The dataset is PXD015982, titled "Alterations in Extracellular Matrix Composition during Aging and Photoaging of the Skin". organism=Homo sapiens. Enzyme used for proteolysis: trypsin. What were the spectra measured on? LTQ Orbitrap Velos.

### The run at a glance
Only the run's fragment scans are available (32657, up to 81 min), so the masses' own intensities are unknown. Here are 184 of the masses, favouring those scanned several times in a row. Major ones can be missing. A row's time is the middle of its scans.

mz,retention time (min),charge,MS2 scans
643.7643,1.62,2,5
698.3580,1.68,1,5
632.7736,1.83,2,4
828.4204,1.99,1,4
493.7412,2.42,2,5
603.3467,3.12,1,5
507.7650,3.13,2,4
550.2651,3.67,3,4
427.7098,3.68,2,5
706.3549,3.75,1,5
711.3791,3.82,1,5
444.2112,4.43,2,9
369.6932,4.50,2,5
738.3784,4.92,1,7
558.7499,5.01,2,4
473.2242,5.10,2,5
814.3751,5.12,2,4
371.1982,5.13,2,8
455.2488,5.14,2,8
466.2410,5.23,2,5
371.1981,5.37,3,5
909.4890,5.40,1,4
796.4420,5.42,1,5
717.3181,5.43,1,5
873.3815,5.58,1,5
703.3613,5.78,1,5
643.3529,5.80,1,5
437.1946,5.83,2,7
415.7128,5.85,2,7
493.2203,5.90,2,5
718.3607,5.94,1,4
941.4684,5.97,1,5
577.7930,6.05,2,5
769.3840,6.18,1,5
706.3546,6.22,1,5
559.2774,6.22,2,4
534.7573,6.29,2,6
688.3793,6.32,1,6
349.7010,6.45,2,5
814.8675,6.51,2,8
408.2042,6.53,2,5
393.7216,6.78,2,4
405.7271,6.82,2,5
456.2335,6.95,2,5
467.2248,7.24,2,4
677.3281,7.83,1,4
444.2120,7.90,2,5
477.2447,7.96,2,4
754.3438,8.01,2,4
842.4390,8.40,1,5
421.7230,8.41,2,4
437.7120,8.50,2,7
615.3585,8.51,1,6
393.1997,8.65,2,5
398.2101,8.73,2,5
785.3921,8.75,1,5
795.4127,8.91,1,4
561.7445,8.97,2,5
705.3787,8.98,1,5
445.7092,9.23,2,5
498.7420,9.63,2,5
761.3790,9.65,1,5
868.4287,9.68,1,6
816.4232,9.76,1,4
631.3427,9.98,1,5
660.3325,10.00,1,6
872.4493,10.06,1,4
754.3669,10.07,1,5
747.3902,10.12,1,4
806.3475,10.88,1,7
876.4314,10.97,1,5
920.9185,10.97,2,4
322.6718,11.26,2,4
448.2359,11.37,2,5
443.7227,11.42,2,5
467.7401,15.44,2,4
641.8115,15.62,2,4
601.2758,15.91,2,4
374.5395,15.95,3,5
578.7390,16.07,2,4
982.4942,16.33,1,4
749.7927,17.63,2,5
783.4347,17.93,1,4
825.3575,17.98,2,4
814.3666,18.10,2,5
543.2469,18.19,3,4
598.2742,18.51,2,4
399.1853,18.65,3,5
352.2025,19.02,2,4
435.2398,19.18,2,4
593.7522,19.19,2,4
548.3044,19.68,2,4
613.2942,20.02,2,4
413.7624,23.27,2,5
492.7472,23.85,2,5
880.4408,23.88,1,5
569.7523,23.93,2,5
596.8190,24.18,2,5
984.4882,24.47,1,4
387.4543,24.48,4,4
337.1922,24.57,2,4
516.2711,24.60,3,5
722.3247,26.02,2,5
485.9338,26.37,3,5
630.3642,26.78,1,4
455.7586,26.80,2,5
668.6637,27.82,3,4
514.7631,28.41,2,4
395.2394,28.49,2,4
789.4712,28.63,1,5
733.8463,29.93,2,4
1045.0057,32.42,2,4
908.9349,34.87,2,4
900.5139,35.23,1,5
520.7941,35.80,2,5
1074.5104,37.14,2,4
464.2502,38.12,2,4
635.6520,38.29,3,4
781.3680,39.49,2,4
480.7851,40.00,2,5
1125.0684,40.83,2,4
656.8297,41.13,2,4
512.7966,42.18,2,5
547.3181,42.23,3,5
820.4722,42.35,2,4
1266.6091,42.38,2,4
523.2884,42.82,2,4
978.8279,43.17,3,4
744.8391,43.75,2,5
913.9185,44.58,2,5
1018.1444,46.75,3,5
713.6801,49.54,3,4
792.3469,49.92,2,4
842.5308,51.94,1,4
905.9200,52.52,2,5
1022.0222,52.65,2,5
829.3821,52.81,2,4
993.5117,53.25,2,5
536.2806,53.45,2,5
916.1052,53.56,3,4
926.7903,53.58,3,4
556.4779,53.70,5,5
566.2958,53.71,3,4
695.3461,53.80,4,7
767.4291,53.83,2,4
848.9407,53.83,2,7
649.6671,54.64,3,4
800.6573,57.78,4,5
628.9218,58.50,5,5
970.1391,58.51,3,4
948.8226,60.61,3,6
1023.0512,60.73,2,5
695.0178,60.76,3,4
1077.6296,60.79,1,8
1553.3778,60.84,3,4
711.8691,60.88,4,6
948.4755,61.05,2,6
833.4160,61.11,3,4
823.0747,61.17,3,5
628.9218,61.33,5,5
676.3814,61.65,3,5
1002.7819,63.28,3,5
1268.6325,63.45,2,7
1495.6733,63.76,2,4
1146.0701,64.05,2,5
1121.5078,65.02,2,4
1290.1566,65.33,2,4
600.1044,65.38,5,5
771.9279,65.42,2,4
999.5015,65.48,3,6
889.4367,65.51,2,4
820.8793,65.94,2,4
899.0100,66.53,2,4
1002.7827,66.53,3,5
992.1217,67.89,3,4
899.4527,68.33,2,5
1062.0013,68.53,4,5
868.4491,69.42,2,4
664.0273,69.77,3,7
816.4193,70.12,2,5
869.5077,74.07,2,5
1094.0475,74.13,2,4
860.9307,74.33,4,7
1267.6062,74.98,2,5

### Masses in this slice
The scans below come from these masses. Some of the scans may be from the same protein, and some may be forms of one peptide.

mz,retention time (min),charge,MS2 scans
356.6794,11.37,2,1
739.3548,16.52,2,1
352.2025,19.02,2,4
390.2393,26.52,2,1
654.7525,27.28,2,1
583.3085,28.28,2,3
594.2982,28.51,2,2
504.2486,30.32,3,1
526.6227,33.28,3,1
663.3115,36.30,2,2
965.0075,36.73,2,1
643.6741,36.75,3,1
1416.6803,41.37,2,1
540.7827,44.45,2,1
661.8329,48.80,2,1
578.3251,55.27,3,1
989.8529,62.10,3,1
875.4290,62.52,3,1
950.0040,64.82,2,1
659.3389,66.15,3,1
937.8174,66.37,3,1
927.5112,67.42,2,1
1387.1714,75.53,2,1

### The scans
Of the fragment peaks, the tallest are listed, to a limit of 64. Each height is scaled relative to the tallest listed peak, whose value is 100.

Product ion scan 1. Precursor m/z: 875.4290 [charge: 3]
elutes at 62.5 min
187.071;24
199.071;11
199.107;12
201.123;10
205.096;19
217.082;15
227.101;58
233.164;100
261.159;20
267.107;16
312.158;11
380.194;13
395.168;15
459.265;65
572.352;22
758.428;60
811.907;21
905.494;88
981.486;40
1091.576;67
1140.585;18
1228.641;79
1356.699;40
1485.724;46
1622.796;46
Fragment annotation:
  459.27 y4
  572.35 y5
  758.43 y6
  905.49 y7
  1091.58 y8
  1228.64 y9
  1356.70 y10
  1485.72 y11
  1622.80 y12
  811.91 y12++
  981.49 y15++
  261.16 b2
  233.16 a2
  187.07 int GE
  199.07 int ES-H2O
  199.11 int EP-CO
  205.10 int FG
  217.08 int ES
  227.10 int EP
  267.11 int HE
  380.19 int EIH
  395.17 int HEQ
Proposed peptides:
1. IFGESEPEIHEQHWFWIGLNR	99%
From: C-type mannose receptor 2 (MRC2, Q9UBG0)

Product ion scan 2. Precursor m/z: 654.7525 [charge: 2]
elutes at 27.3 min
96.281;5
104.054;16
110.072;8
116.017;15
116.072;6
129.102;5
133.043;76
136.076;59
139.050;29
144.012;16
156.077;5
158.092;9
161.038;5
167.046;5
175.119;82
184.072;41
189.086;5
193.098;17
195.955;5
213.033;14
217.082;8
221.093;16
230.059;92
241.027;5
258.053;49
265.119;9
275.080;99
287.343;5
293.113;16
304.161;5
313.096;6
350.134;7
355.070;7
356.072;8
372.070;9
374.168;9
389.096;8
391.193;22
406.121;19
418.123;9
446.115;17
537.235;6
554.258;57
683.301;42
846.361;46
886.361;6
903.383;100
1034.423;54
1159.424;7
Fragment annotation:
  175.12 y1
  304.16 y2
  391.19 y3
  554.26 y4
  683.30 y5
  846.36 y6
  903.38 y7
  1034.42 y8
  275.08 b2
  406.12 b3
  158.09 y1-NH3
  374.17 y3-NH3
  537.24 y4-NH3
  886.36 y7-NH3
  258.05 b2-NH3
  389.10 b3-NH3
  446.12 b4-NH3
  133.04 a1
  189.09 int SE-CO
  193.10 int GY-CO
  217.08 int SE
  221.09 int GY
  265.12 int YE-CO
  293.11 int YE
  350.13 int GYE
  104.05 imm M
  136.08 imm Y
Proposed peptides:
1. C(cam)NMGYEYSER	99%
From: Complement factor H (CFH, P08603)

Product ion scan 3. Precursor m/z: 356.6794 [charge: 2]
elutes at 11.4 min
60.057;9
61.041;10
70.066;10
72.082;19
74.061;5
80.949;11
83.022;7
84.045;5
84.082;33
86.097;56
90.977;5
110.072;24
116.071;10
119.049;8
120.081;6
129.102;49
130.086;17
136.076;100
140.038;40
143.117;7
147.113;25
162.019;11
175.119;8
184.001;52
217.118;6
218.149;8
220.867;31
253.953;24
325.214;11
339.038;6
Fragment annotation: -
Proposed peptides: unassigned

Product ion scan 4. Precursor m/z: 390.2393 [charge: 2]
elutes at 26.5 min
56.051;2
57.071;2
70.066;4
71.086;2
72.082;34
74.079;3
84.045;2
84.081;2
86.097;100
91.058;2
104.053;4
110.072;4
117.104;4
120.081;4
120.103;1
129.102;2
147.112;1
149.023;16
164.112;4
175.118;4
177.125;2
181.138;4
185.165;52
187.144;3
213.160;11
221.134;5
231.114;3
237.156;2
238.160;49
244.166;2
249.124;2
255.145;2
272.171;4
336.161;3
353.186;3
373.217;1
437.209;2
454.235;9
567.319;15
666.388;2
Fragment annotation:
  181.14 y1
  238.16 y2
  567.32 y5
  213.16 b2
  164.11 y1-NH3
  221.13 y2-NH3
  185.17 a2
  72.08 imm V
  84.05 imm E-H2O
  86.10 imm L/I
Proposed peptides:
1. VLSELGR(+6)	80%
From: Isoleucine--tRNA ligase, mitochondrial (IARS2, Q9NSE4), if the peptide is right

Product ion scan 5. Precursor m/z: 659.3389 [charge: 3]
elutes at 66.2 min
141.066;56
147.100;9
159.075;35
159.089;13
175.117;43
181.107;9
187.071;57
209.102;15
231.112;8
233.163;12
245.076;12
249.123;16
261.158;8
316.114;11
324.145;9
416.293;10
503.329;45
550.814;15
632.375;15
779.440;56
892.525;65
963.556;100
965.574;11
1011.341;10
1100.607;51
Fragment annotation:
  175.12 y1
  416.29 y3
  503.33 y4
  632.38 y5
  779.44 y6
  892.53 y7
  963.56 y8
  1100.61 y9
  550.81 y9++
  187.07 b2
  316.11 b3
  159.08 a2
  181.11 int HA-CO
  209.10 int HA
  233.16 int FL-CO
  245.08 int DE
  261.16 int FL
  324.15 int WH
  159.09 imm W
Proposed peptides:
1. ADEFLNWHALFESIKR	99%
From: Keratinocyte differentiation-associated protein (KRTDAP, P60985) (or a close relative)

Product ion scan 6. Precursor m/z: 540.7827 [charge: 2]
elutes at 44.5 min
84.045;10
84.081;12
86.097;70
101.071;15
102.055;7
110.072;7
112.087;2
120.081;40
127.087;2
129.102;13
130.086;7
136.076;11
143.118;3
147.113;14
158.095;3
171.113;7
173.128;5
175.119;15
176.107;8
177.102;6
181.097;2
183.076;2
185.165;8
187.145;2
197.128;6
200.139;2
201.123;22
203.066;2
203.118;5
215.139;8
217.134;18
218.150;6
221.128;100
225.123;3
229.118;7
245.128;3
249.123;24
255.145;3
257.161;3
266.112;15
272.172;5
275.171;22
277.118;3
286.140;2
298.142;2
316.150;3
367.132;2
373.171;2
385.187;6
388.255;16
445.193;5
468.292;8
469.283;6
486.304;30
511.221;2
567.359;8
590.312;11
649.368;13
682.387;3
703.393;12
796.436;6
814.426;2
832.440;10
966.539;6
Fragment annotation:
  147.11 y1
  218.15 y2
  275.17 y3
  388.26 y4
  590.31 y6
  703.39 y7
  832.44 y8
  249.12 b2
  129.10 y1-H2O
  130.09 y1-NH3
  200.14 y2-H2O
  201.12 y2-NH3
  257.16 y3-H2O
  814.43 y8-H2O
  221.13 a2
  143.12 int IG-CO
  171.11 int IG
  203.07 int SD
  229.12 int DI
  277.12 int FE
  286.14 int DIG
  298.14 int ISD-H2O
  316.15 int ISD
  373.17 int SDIG
  445.19 int EISD
  84.05 imm E-H2O
  84.08 imm K-NH3
  86.10 imm L/I
  102.06 imm E
  120.08 imm F
Proposed peptides:
1. TFEISDIGAK	99%
From: Cochlin (COCH, O43405)

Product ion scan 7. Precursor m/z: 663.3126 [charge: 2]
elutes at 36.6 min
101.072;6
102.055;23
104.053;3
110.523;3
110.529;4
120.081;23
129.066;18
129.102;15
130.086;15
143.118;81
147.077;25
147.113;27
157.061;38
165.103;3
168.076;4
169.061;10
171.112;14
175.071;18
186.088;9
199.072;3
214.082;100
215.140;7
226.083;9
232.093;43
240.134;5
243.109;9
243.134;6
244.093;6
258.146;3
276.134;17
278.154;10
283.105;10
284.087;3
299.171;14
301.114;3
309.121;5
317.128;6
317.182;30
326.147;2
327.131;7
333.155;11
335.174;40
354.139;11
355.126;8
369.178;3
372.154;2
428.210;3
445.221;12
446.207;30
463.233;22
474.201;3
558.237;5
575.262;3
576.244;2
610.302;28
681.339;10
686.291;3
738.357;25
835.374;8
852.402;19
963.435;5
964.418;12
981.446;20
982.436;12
Fragment annotation:
  147.11 y1
  278.15 y2
  335.17 y3
  463.23 y4
  610.30 y5
  681.34 y6
  738.36 y7
  852.40 y8
  981.45 y9
  175.07 b2
  232.09 b3
  129.10 y1-H2O
  130.09 y1-NH3
  445.22 y4-H2O
  446.21 y4-NH3
  835.37 y8-NH3
  963.44 y9-H2O
  964.42 y9-NH3
  157.06 b2-H2O
  214.08 b3-H2O
  147.08 a2
  129.07 int GA
  143.12 int GI-CO
  171.11 int GI
  186.09 int QG
  215.14 int IE-CO
  226.08 int EN-H2O
  240.13 int SGI-H2O
  243.11 int NGA
  243.13 int IE
  244.09 int EN
  258.15 int SGI
  276.13 int FQ
  283.11 int ENG-H2O
  301.11 int ENG
  317.13 int QGM
  333.16 int FQG
  372.15 int ENGA
  101.07 imm Q
  102.06 imm E
  104.05 imm M
  120.08 imm F
Proposed peptides:
1. SSGIENGAFQGMK	99%
From: Decorin (DCN, P07585)

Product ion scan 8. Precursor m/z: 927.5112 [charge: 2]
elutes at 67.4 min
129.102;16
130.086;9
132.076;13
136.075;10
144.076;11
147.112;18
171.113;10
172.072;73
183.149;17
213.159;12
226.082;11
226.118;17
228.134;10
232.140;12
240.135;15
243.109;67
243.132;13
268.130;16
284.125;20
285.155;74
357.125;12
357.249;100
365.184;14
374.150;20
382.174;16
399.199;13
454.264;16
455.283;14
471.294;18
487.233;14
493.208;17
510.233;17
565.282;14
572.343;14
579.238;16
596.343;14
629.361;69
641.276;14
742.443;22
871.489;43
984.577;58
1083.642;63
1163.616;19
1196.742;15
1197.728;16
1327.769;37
Fragment annotation:
  147.11 y1
  357.25 y3
  471.29 y4
  572.34 y5
  629.36 y6
  742.44 y7
  871.49 y8
  984.58 y9
  1083.64 y10
  1196.74 y11
  1327.77 y12
  172.07 b2
  285.16 b3
  399.20 b4
  129.10 y1-H2O
  130.09 y1-NH3
  454.26 y4-NH3
  268.13 b3-NH3
  382.17 b4-NH3
  510.23 b5-NH3
  641.28 b6-NH3
  144.08 a2
  171.11 int GL
  213.16 int IV
  228.13 int LN
  243.11 int NQ
  374.15 int NQM
  487.23 int LNQM
Proposed peptides:
1. NGLNQMIVIELGTNPLK	99%
From: Decorin (DCN, P07585)

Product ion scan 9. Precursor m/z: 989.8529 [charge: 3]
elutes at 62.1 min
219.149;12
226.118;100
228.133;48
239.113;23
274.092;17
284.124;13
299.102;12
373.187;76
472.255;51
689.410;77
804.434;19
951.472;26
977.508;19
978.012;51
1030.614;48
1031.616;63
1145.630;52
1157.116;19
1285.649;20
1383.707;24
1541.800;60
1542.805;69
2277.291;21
Fragment annotation:
  689.41 y5
  804.43 y6
  1145.63 y9
  1541.80 y13
  977.51 y17++
  1157.12 y20++
  228.13 b2
  373.19 int PQF
  472.26 int PQFV
  1542.81 y13 iso1
Proposed peptides:
1. LNSDPQFVLAQNVGTTHDLLDIC(cam)LKR	90%
From: Bleomycin hydrolase (BLMH, Q13867)

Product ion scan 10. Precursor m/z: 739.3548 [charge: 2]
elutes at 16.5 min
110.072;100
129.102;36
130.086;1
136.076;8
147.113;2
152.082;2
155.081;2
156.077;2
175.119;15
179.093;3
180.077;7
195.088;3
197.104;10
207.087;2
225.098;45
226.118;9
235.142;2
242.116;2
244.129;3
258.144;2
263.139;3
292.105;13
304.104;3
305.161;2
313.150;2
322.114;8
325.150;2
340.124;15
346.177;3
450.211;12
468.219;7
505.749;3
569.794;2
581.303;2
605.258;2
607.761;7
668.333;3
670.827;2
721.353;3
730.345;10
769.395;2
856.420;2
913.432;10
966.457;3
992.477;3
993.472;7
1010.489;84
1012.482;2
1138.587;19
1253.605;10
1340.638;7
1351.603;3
Fragment annotation:
  175.12 y1
  581.30 y5
  668.33 y6
  769.40 y7
  856.42 y8
  913.43 y9
  1010.49 y10
  505.75 y10++
  1138.59 y11
  569.79 y11++
  1253.61 y12
  1340.64 y13
  670.83 y13++
  225.10 b2
  340.12 b3
  468.22 b4
  305.16 y2-NH3
  992.48 y10-H2O
  993.47 y10-NH3
  207.09 b2-H2O
  322.11 b3-H2O
  450.21 b4-H2O
  605.26 b6-NH3
  197.10 a2
  730.35 precursor-H2O++
  155.08 int PG
  244.13 int DK
  110.07 imm H
Proposed peptides:
1. HSDKPGSTSTASFR	99%
From: Vesicle-associated membrane protein-associated protein A (VAPA, Q9P0L0)

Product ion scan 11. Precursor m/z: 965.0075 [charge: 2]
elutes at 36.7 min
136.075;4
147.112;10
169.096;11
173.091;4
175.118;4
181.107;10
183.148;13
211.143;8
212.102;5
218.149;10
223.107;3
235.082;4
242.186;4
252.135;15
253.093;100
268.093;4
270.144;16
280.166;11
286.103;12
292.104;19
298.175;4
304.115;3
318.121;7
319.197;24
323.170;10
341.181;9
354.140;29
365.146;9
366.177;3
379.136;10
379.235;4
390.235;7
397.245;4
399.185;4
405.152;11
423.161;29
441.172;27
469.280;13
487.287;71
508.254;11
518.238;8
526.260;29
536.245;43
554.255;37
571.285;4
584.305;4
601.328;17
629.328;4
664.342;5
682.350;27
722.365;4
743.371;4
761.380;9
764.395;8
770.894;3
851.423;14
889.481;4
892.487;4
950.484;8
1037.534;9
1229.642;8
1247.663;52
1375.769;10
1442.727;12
Fragment annotation:
  147.11 y1
  218.15 y2
  319.20 y3
  390.24 y4
  487.29 y5
  601.33 y6
  764.40 y7
  851.42 y8
  950.48 y9
  1037.53 y10
  1247.66 y12
  1375.77 y13
  253.09 b2
  354.14 b3
  441.17 b4
  554.26 b5
  682.35 b6
  892.49 b8
  1442.73 b13
  469.28 y5-H2O
  584.31 y6-NH3
  1229.64 y12-H2O
  235.08 b2-H2O
  423.16 b4-H2O
  536.25 b5-H2O
  664.34 b6-H2O
  526.26 a5
  169.10 int PA
  173.09 int AT
  183.15 int PI-CO
  211.14 int PI
  212.10 int NP
  242.19 int LK
  252.14 int PAT-H2O
  270.14 int PAT
  280.17 int PIS-H2O
  286.10 int DTS-H2O
  298.18 int PIS
  304.12 int DTS
  341.18 int PATA
  365.15 int SYN
  397.25 int PISV
  136.08 imm Y
Proposed peptides:
1. HDTSLKPISVSYNPATAK	99%
From: Carbonic anhydrase 1 (CA1, P00915)

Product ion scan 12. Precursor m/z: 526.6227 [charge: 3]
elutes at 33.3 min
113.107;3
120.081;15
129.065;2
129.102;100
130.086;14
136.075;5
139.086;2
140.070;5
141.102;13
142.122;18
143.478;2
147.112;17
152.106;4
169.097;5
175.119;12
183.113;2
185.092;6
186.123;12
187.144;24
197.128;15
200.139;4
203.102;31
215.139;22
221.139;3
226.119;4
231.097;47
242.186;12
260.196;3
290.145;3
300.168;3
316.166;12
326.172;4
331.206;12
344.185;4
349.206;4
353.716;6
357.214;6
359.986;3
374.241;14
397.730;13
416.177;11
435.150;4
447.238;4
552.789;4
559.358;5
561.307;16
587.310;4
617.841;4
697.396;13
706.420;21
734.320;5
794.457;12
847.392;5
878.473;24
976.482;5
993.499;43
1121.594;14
Fragment annotation:
  147.11 y1
  260.20 y2
  374.24 y3
  559.36 y4
  706.42 y5
  353.72 y5++
  878.47 y7
  993.50 y8
  1121.59 y9
  561.31 y9++
  617.84 y10++
  215.14 b2
  344.19 b3
  129.10 y1-H2O
  130.09 y1-NH3
  242.19 y2-H2O
  357.21 y3-NH3
  976.48 y8-NH3
  552.79 y9-NH3++
  197.13 b2-H2O
  326.17 b3-H2O
  187.14 a2
  203.10 int TE-CO
  231.10 int TE
  300.17 int K(cam)N
  416.18 int KDGD
  435.15 int DGDF
  447.24 int FK(cam)N
  120.08 imm F
Proposed peptides:
1. ITEIKDGDFK(cam)NLK	90%
From: Decorin (DCN, P07585)

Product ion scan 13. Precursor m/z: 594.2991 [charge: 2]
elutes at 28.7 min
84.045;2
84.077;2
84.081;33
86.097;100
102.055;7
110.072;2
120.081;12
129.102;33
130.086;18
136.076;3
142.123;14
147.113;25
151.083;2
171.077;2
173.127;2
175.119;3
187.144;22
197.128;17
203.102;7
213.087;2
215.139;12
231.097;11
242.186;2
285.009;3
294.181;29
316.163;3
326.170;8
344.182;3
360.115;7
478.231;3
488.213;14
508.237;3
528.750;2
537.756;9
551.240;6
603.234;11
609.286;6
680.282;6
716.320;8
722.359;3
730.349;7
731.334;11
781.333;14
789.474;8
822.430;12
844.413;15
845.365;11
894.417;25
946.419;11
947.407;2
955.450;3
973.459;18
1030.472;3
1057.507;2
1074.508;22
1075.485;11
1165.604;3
Compared with scan 12, the neutral mass is about 390.26 Da lighter. The peaks in common include scan 12's b2, b3 and y1. Moved by the same mass: that scan's y7 to 488.21 (y4 here), y8 to 603.23 (y5 here), y9 to 731.33 (y6 here).
Fragment annotation:
  147.11 y1
  294.18 y2
  488.21 y4
  603.23 y5
  731.33 y6
  844.41 y7
  973.46 y8
  1074.51 y9
  537.76 y9++
  215.14 b2
  344.18 b3
  894.42 b8
  129.10 y1-H2O
  130.09 y1-NH3
  955.45 y8-H2O
  478.23 y8-H2O++
  528.75 y9-H2O++
  197.13 b2-H2O
  326.17 b3-H2O
  187.14 a2
  203.10 int TE-CO
  213.09 int TE-H2O
  231.10 int TE
  242.19 int IK
  84.05 imm E-H2O
  84.08 imm K-NH3
  86.10 imm L/I
  102.06 imm E
  120.08 imm F
Proposed peptides:
1. ITEIKDGDFK plus a sodium ion in place of a proton (+21.982 Da), site not determined	90%
From: Decorin (DCN, P07585)

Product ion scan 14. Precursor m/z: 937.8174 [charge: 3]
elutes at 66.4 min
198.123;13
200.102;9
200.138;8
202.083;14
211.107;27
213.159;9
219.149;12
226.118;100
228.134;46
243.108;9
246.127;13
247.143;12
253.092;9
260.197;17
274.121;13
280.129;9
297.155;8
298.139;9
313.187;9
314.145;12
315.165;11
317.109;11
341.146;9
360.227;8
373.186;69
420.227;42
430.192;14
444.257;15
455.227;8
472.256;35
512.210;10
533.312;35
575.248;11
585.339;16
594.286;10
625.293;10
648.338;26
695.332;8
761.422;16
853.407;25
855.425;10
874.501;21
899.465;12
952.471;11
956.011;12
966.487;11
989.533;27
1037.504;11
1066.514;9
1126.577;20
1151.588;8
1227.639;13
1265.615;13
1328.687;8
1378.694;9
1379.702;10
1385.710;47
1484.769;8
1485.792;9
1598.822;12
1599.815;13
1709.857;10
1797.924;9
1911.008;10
Relative to scan 9, this peptide measures about 156.11 Da lighter. The peaks in common include scan 9's b2. Moved by the same mass, divided by the ion's charge: scan 9's y5 to 533.31 (y4 here), y6 to 648.34 (y5 here), y9 to 989.53 (y8 here), y13 to 1385.71 (y12 here), y17++ to 899.47 (y16++ here).
Fragment annotation:
  260.20 y2
  420.23 y3
  533.31 y4
  648.34 y5
  761.42 y6
  874.50 y7
  989.53 y8
  1227.64 y10
  1328.69 y11
  1385.71 y12
  1484.77 y13
  1598.82 y14
  1797.92 y16
  899.47 y16++
  1911.01 y17
  956.01 y17++
  228.13 b2
  315.17 b3
  430.19 b4
  1709.86 y15-NH3
  855.43 y15-NH3++
  211.11 b2-NH3
  297.16 b3-H2O
  298.14 b3-NH3
  200.14 a2
  198.12 int PQ-CO
  200.10 int AQ
  202.08 int NS
  213.16 int VL
  219.15 int FV-CO
  226.12 int PQ
  243.11 int QN
  246.13 int IC(cam)-CO
  247.14 int FV
  253.09 int HD
  274.12 int IC(cam)
  313.19 int LAQ
  314.15 int AQN
  317.11 int NSD
  341.15 int DPQ
  360.23 int FVL
  373.19 int PQF
  472.26 int PQFV
  585.34 int PQFVL
  1599.82 y14 iso1
Proposed peptides:
1. LNSDPQFVLAQNVGTTHDLLDIC(cam)LK	99%
From: Bleomycin hydrolase (BLMH, Q13867)

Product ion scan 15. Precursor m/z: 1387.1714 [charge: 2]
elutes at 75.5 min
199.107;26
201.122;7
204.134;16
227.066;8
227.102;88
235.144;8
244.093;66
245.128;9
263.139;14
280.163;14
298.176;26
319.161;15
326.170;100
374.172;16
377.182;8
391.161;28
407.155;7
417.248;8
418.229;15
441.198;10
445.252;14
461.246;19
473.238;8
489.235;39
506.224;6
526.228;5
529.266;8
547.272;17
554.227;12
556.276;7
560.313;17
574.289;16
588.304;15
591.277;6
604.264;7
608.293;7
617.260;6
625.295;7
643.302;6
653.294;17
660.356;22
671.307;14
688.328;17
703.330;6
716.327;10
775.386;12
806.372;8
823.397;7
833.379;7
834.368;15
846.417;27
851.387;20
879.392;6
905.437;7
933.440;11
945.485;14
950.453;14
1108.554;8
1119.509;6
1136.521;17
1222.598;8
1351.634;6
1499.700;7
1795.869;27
Fragment annotation:
  204.13 y2
  319.16 y3
  418.23 y4
  547.27 y5
  660.36 y6
  775.39 y7
  846.42 y8
  945.49 y9
  1108.55 y10
  1222.60 y11
  1351.63 y12
  1795.87 y16
  244.09 b2
  391.16 b3
  617.26 b5
  716.33 b6
  879.39 b7
  529.27 y5-H2O
  227.07 b2-NH3
  688.33 a6
  851.39 a7
  280.16 int VPT-H2O
  298.18 int VPT
  326.17 int PEV
  374.17 int FPE
  377.18 int NYV
  407.16 int ENY
  473.24 int FPEV
  489.24 int PEVY
  506.22 int ENYV
  554.23 int FENY
  574.29 int PTVFE
  588.30 int PEVYV
Proposed peptides:
1. DQFPEVYVPTVFENYVADIEVDGK	99%
From: Transforming protein RhoA (RHOA, P61586)

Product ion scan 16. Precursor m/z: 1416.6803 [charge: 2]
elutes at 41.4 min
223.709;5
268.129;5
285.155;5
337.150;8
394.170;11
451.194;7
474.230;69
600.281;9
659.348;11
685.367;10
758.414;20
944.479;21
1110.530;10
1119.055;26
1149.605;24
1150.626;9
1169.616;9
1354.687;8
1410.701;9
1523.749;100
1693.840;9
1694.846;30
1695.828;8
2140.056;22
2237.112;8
Fragment annotation:
  1410.70 y13
  1523.75 b14
  944.48 y17-H2O++
  2140.06 y19-H2O
Proposed peptides:
1. M(ox)SAGQALDHPWVITM(ox)AAGSSMKNLQR	30%
2. M(ox)SAGQALDHPWVITMAAGSSM(ox)KNLQR	30%
The site of the modification is ambiguous.
From: Serine/threonine-protein kinase H2 (PSKH2, Q96QS6), if the peptide is right

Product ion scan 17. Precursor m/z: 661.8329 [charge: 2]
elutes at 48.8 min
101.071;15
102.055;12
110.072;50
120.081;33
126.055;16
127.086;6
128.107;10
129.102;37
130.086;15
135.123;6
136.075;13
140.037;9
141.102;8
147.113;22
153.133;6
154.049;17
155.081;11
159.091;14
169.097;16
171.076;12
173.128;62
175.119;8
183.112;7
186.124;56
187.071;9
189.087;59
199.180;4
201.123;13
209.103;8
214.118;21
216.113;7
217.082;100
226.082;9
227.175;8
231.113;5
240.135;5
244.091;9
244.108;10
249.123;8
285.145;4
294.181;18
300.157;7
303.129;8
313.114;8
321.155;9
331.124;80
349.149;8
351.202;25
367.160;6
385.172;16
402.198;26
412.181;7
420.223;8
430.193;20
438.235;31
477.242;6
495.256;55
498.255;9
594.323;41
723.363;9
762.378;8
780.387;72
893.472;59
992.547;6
Fragment annotation:
  147.11 y1
  294.18 y2
  351.20 y3
  438.24 y4
  495.26 y5
  594.32 y6
  723.36 y7
  780.39 y8
  893.47 y9
  992.55 y10
  217.08 b2
  331.12 b3
  430.19 b4
  129.10 y1-H2O
  130.09 y1-NH3
  420.22 y4-H2O
  477.24 y5-H2O
  762.38 y8-H2O
  313.11 b3-H2O
  412.18 b4-H2O
  189.09 a2
  303.13 a3
  402.20 a4
  186.12 int NV-CO
  187.07 int GE
  214.12 int NV
  226.08 int EN-H2O
  244.09 int EN
  300.16 int LGE
  349.15 int GSGF
  102.06 imm E
  120.08 imm F
Proposed peptides:
1. SENVLGEVGSGFK	99%
From: Very long-chain specific acyl-CoA dehydrogenase, mitochondrial (ACADVL, P49748)

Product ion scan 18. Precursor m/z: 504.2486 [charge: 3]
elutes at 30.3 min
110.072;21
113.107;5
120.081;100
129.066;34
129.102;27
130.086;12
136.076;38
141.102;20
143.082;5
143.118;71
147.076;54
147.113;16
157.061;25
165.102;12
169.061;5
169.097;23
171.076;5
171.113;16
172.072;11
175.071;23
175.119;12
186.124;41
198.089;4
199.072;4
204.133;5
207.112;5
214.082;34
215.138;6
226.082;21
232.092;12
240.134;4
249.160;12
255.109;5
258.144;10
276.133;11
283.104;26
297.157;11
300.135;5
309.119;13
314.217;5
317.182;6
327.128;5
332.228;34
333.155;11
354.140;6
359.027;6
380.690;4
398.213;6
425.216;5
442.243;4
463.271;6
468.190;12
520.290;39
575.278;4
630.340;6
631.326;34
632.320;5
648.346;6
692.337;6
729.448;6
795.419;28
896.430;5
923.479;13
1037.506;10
Relative to scan 7, this peptide measures about 185.11 Da heavier. Shared peaks include scan 7's b2, b3 and y1. Shifted by that mass: that scan's y2 to 463.27 (y3 here), y3 to 520.29 (y4 here), y4 to 648.35 (y5 here), y5 to 795.42 (y6 here), y7 to 923.48 (y8 here).
Fragment annotation:
  147.11 y1
  332.23 y2
  463.27 y3
  520.29 y4
  648.35 y5
  795.42 y6
  398.21 y6++
  923.48 y8
  1037.51 y9
  175.07 b2
  232.09 b3
  129.10 y1-H2O
  130.09 y1-NH3
  314.22 y2-H2O
  631.33 y5-NH3
  425.22 y7-NH3++
  575.28 y10-NH3++
  157.06 b2-H2O
  214.08 b3-H2O
  147.08 a2
  129.07 int GA
  143.12 int GI-CO
  171.11 int GI
  172.07 int NG
  240.13 int SGI-H2O
  258.14 int SGI
  276.13 int FQ
  333.16 int FQG
  120.08 imm F
Proposed peptides:
1. SSGIENGAFQGMK(cam)K	75%
From: Decorin (DCN, P07585), if the peptide is right

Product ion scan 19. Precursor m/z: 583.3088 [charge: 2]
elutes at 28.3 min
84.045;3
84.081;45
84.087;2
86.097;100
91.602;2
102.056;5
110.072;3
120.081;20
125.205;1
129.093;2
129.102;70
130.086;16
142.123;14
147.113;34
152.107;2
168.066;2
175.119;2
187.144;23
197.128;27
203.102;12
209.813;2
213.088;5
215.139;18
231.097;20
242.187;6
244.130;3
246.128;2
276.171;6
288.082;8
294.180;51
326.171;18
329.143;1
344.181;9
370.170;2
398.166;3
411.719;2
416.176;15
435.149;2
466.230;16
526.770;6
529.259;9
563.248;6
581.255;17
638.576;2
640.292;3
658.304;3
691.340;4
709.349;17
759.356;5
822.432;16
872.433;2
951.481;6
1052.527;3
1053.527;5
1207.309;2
Against scan 13, this peptide measures about 21.98 Da lighter. The peaks in common include that scan's b2, b3, y1 and y2. Shifted by that mass: that scan's b8 to 872.43, y4 to 466.23, y5 to 581.26, y6 to 709.35, y7 to 822.43.
Fragment annotation:
  147.11 y1
  294.18 y2
  466.23 y4
  581.26 y5
  709.35 y6
  822.43 y7
  411.72 y7++
  951.48 y8
  1052.53 y9
  526.77 y9++
  215.14 b2
  344.18 b3
  872.43 b8
  129.10 y1-H2O
  130.09 y1-NH3
  276.17 y2-H2O
  563.25 y5-H2O
  691.34 y6-H2O
  197.13 b2-H2O
  326.17 b3-H2O
  187.14 a2
  203.10 int TE-CO
  213.09 int TE-H2O
  231.10 int TE
  242.19 int IK
  244.13 int KD
  288.08 int DGD
  416.18 int KDGD
  435.15 int DGDF
  84.05 imm E-H2O
  84.08 imm K-NH3
  86.10 imm L/I
  102.06 imm E
  120.08 imm F
Proposed peptides:
1. ITEIKDGDFK	99%
From: Decorin (DCN, P07585)

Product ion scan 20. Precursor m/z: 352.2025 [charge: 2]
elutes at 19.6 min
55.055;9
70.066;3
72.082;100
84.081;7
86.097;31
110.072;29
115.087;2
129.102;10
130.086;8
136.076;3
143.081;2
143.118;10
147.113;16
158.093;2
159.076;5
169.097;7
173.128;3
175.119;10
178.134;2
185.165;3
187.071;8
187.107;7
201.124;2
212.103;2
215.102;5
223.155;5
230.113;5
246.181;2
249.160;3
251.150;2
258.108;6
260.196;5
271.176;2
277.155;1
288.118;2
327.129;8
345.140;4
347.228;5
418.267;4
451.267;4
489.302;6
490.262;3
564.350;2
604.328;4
Fragment annotation:
  147.11 y1
  260.20 y2
  347.23 y3
  418.27 y4
  489.30 y5
  604.33 y6
  215.10 b2
  129.10 y1-H2O
  130.09 y1-NH3
  201.12 y4-NH3++
  187.11 a2
  115.09 int AA-CO
  143.08 int AA
  159.08 int AS
  187.07 int DA
  212.10 int AAS-H2O
  230.11 int AAS
  258.11 int DAA
  345.14 int DAAS
  72.08 imm V
  84.08 imm K-NH3
  86.10 imm L/I
Proposed peptides:
1. VDAASLK	99%
From: Decorin (DCN, P07585)

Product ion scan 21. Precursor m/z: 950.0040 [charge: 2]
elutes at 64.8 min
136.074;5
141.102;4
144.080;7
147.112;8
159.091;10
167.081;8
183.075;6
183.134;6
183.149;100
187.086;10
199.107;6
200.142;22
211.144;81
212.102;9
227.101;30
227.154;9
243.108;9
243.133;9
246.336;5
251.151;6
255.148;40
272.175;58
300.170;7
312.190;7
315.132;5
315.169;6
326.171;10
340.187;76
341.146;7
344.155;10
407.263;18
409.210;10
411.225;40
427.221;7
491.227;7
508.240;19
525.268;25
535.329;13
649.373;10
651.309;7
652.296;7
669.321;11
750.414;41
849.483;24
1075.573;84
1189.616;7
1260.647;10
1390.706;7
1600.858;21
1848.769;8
Fragment annotation:
  147.11 y1
  407.26 y3
  535.33 y4
  649.37 y5
  750.41 y6
  849.48 y7
  1075.57 y9
  1189.62 y10
  1260.65 y11
  300.17 b2
  272.18 a2
  326.17 int PEV
  340.19 int PLE
  341.15 int NPE
  344.16 int TNQ
  411.23 int PLEA
  427.22 int PEVT
  491.23 int TNQF
  525.27 int PLEAN
  669.32 int PEVTNQ
  159.09 imm W
Proposed peptides:
1. WLPLEANPEVTNQFLK	99%
From: Ubiquitin carboxyl-terminal hydrolase isozyme L3 (UCHL3, P15374)

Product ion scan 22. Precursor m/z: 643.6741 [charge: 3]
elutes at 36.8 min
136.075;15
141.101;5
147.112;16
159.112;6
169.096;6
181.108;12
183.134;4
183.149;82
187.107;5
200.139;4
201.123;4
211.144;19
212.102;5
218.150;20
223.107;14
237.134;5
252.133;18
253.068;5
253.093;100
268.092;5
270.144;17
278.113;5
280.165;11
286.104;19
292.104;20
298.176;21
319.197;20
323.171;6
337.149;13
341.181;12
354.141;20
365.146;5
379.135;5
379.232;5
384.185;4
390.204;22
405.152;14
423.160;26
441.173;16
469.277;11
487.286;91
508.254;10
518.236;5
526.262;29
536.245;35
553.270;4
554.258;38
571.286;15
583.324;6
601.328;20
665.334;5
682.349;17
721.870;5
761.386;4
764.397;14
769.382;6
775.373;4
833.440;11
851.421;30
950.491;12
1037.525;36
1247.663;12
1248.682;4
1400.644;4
The same neutral mass as scan 11, in a different charge state and at about the same time. Recurring here: that scan's y3, y5, y6, y7, y8, y9, y10 and y12.
Fragment annotation:
  147.11 y1
  218.15 y2
  319.20 y3
  487.29 y5
  601.33 y6
  764.40 y7
  851.42 y8
  950.49 y9
  1037.53 y10
  1247.66 y12
  253.09 b2
  354.14 b3
  441.17 b4
  554.26 b5
  682.35 b6
  390.20 b7++
  583.32 b11++
  721.87 b13++
  200.14 y2-H2O
  201.12 y2-NH3
  187.11 y4-NH3++
  469.28 y5-H2O
  423.16 b4-H2O
  536.25 b5-H2O
  665.33 b6-NH3
  761.39 b7-H2O
  526.26 a5
  141.10 int PA-CO
  169.10 int PA
  183.15 int PI-CO
  211.14 int PI
  212.10 int NP
  252.13 int PAT-H2O
  270.14 int PAT
  278.11 int YN
  280.17 int PIS-H2O
  298.18 int PIS
  341.18 int PATA
  365.15 int SYN
  384.19 int NPAT
  136.08 imm Y
Proposed peptides:
1. HDTSLKPISVSYNPATAK	99%
From: Carbonic anhydrase 1 (CA1, P00915)

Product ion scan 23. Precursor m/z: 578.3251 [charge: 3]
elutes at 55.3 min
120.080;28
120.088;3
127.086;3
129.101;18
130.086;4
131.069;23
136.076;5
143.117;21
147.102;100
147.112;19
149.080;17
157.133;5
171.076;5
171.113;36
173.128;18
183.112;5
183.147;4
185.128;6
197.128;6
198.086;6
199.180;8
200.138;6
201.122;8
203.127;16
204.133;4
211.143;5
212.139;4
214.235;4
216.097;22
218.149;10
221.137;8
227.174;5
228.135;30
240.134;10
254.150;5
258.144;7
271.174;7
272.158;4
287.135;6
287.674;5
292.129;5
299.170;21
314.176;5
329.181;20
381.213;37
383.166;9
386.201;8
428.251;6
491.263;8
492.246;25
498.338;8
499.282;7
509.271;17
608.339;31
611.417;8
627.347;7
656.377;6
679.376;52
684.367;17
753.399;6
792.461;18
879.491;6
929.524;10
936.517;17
Fragment annotation:
  147.11 y1
  218.15 y2
  381.21 y3
  509.27 y4
  608.34 y5
  679.38 y6
  792.46 y7
  879.49 y8
  936.52 y9
  171.11 b2
  428.25 b5
  499.28 b6
  627.35 b8
  684.37 b9
  129.10 y1-H2O
  130.09 y1-NH3
  200.14 y2-H2O
  201.12 y2-NH3
  491.26 y4-H2O
  492.25 y4-NH3
  143.12 a2
  198.09 int SGA-H2O
  216.10 int SGA
  228.14 int GGL
  240.13 int ISG-H2O
  254.15 int AIS-H2O
  258.14 int ISG
  272.16 int AIS
  287.14 int SGAA
  299.17 int AVQ
  329.18 int AISG
  136.08 imm Y
Proposed peptides:
1. VAISGAAGGLGSLAVQYAK	98%
From: Alcohol dehydrogenase 1 (ADH1, P00330, Saccharomyces cerevisiae), a common contaminant

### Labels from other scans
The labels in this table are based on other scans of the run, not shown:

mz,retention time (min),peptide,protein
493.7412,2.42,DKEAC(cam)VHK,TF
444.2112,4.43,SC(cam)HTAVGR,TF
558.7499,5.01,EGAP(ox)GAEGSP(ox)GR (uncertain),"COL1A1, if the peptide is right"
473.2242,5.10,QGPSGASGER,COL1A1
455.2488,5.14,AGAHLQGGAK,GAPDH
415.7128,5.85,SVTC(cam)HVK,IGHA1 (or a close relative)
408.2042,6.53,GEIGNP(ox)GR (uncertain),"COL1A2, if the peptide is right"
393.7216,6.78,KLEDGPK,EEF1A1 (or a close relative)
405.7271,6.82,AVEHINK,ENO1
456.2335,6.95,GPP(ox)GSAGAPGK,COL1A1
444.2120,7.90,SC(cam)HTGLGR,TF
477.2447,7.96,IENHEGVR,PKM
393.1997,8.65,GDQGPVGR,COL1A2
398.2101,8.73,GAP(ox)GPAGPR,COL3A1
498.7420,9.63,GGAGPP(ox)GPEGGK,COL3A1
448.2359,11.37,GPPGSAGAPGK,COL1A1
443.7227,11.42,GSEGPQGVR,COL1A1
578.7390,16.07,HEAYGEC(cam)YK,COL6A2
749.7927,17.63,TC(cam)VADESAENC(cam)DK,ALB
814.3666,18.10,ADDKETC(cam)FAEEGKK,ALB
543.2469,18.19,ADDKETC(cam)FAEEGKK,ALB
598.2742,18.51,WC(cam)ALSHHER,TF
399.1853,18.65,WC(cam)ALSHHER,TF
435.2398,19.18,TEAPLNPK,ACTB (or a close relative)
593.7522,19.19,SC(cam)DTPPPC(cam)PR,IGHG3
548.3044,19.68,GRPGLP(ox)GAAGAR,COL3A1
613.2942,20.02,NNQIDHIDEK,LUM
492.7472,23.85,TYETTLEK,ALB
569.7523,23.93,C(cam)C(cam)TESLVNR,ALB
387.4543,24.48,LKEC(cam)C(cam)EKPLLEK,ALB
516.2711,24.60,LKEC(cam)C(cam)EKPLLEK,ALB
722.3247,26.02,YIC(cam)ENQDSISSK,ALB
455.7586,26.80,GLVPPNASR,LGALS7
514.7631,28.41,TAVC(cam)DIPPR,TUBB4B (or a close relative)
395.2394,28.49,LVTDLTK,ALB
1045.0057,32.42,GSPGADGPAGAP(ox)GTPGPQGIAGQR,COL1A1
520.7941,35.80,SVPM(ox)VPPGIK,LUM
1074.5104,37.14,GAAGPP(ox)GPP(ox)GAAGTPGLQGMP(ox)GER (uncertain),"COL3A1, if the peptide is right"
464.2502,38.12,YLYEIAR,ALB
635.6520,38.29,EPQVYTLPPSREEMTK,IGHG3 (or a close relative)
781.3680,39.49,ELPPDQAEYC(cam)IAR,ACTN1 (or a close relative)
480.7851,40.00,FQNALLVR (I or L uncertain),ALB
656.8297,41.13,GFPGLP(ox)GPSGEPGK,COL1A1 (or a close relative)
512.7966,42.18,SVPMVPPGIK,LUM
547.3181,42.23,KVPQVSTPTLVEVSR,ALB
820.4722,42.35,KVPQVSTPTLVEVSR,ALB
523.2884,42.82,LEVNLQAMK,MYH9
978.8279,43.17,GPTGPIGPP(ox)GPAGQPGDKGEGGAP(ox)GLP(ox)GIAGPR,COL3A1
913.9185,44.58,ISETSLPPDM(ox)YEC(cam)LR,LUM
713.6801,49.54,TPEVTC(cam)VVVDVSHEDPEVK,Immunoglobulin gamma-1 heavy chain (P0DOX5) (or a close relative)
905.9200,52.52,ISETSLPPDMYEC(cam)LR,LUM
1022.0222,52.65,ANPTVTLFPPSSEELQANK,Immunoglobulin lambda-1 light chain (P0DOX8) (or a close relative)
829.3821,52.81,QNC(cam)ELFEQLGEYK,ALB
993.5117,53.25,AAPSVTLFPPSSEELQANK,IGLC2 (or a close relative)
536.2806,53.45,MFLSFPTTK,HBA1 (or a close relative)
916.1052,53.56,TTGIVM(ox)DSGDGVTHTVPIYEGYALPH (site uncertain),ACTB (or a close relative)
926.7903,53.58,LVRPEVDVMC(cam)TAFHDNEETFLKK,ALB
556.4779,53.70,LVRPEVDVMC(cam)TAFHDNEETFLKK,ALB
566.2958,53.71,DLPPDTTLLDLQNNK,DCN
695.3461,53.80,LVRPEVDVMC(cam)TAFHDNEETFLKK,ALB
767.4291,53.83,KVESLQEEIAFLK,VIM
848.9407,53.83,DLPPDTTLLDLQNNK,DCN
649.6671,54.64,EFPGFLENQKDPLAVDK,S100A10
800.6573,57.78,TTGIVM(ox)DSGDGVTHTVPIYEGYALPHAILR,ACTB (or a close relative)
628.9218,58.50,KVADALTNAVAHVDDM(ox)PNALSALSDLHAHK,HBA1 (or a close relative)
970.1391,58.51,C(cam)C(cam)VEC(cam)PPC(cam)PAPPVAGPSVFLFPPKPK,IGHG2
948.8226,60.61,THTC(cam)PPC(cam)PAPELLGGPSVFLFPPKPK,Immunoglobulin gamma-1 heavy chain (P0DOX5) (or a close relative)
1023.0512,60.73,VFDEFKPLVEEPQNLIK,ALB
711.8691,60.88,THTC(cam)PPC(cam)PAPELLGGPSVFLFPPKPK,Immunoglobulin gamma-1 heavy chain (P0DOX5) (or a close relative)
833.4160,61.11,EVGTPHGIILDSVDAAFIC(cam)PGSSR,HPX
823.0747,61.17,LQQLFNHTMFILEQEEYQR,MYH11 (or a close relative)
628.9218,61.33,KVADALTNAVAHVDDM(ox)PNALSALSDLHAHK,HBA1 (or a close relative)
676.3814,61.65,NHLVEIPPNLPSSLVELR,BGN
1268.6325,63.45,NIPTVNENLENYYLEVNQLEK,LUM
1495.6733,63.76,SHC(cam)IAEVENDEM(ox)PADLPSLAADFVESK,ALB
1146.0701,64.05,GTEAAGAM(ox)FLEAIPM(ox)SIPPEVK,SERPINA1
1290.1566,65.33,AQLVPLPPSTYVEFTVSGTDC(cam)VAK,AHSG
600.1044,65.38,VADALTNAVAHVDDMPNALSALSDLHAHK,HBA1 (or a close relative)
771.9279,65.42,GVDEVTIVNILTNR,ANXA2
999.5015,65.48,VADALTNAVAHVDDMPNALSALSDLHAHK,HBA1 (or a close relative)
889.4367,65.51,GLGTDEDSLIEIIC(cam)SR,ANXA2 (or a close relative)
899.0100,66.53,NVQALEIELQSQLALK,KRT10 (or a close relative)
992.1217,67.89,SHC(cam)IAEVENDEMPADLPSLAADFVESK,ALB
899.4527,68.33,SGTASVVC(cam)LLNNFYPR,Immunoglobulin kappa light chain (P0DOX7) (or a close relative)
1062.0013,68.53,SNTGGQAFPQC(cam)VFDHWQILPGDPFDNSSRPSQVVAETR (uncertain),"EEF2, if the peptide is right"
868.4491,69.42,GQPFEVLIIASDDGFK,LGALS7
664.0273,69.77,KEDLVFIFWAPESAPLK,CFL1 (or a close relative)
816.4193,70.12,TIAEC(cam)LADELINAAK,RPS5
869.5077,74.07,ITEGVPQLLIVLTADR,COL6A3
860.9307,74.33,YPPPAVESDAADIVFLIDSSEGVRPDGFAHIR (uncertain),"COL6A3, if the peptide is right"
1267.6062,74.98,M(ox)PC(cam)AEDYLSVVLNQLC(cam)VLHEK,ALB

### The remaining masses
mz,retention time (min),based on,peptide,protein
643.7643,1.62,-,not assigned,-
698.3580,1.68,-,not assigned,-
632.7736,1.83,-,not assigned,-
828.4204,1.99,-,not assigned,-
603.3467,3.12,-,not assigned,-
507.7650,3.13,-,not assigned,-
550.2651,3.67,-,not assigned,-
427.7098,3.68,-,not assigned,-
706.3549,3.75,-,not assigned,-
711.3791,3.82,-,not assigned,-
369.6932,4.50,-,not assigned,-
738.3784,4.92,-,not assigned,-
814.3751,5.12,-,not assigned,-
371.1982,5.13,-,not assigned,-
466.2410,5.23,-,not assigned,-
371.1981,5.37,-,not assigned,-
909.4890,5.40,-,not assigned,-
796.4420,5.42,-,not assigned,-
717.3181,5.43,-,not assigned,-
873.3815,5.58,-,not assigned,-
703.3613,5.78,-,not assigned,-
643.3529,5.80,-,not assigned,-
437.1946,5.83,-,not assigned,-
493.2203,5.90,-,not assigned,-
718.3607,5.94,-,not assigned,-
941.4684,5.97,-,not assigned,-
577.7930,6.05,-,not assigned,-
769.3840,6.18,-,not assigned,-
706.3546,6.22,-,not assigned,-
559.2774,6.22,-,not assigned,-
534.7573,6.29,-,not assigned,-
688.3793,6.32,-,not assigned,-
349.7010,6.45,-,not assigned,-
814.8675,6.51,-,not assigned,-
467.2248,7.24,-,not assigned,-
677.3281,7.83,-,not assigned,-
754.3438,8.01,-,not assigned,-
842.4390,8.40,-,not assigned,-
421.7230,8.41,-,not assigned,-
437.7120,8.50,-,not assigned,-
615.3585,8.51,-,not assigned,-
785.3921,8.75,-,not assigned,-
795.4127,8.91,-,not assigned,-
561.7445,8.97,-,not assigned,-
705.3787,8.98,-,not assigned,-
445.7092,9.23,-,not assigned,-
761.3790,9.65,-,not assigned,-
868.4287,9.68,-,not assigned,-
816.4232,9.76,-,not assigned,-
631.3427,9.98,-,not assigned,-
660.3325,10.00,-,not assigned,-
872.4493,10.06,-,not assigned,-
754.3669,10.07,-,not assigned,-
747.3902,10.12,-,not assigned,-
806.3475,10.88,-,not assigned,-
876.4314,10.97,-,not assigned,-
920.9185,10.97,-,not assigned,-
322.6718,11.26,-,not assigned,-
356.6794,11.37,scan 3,not assigned,-
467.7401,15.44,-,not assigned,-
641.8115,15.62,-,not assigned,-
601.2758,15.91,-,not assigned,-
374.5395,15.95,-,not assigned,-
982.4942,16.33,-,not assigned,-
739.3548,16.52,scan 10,HSDKPGSTSTASFR,VAPA
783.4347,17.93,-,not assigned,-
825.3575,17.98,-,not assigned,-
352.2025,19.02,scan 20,VDAASLK,DCN
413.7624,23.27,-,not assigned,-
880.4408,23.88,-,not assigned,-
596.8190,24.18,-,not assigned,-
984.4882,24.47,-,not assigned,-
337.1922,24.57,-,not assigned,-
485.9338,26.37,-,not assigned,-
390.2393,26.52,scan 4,VLSELGR(+6) (uncertain),"IARS2, if the peptide is right"
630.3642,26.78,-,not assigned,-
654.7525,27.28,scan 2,C(cam)NMGYEYSER,CFH
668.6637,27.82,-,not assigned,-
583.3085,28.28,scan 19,ITEIKDGDFK,DCN
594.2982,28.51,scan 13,"ITEIKDGDFK plus a sodium ion in place of a proton (+21.982 Da), site not determined",DCN
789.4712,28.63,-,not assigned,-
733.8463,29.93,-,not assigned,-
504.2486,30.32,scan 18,SSGIENGAFQGMK(cam)K (uncertain),"DCN, if the peptide is right"
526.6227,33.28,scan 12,ITEIKDGDFK(cam)NLK,DCN
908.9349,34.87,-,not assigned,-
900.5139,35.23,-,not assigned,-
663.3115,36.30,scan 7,SSGIENGAFQGMK,DCN
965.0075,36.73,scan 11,HDTSLKPISVSYNPATAK,CA1
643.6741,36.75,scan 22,HDTSLKPISVSYNPATAK,CA1
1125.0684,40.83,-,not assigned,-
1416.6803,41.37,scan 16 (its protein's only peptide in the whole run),M(ox)SAGQALDHPWVITM(ox)AAGSSMKNLQR (only a guess),"PSKH2, if the peptide is right (rests on one peptide)"
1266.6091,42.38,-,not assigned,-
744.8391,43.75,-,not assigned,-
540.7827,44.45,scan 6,TFEISDIGAK,COCH
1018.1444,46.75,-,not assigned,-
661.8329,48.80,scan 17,SENVLGEVGSGFK,ACADVL
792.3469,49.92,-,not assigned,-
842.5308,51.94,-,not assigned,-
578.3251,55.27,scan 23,VAISGAAGGLGSLAVQYAK,"ADH1 of Saccharomyces cerevisiae, a contaminant"
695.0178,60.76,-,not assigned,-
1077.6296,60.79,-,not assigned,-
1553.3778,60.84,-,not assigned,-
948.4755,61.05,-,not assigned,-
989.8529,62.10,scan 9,LNSDPQFVLAQNVGTTHDLLDIC(cam)LKR,BLMH
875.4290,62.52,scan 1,IFGESEPEIHEQHWFWIGLNR,MRC2
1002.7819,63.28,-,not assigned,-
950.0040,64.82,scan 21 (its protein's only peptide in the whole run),WLPLEANPEVTNQFLK,UCHL3 (rests on one peptide)
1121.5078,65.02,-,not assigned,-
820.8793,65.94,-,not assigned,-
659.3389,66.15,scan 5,ADEFLNWHALFESIKR,KRTDAP (or a close relative)
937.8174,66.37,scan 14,LNSDPQFVLAQNVGTTHDLLDIC(cam)LK,BLMH
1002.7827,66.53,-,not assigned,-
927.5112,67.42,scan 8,NGLNQMIVIELGTNPLK,DCN
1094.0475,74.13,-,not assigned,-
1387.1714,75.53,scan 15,DQFPEVYVPTVFENYVADIEVDGK,RHOA

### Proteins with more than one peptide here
- Scans 7, 8, 12, 13, 19 and 20: 5 peptides of Decorin (DCN, P07585). These scans cover residues 93-105, 171-200 and 236-242 of its 359 residues. Scan 18 may belong here too.
- Scans 9 and 14: 2 peptides of Bleomycin hydrolase (BLMH, Q13867). These scans cover residues 18-43 of its 455 residues.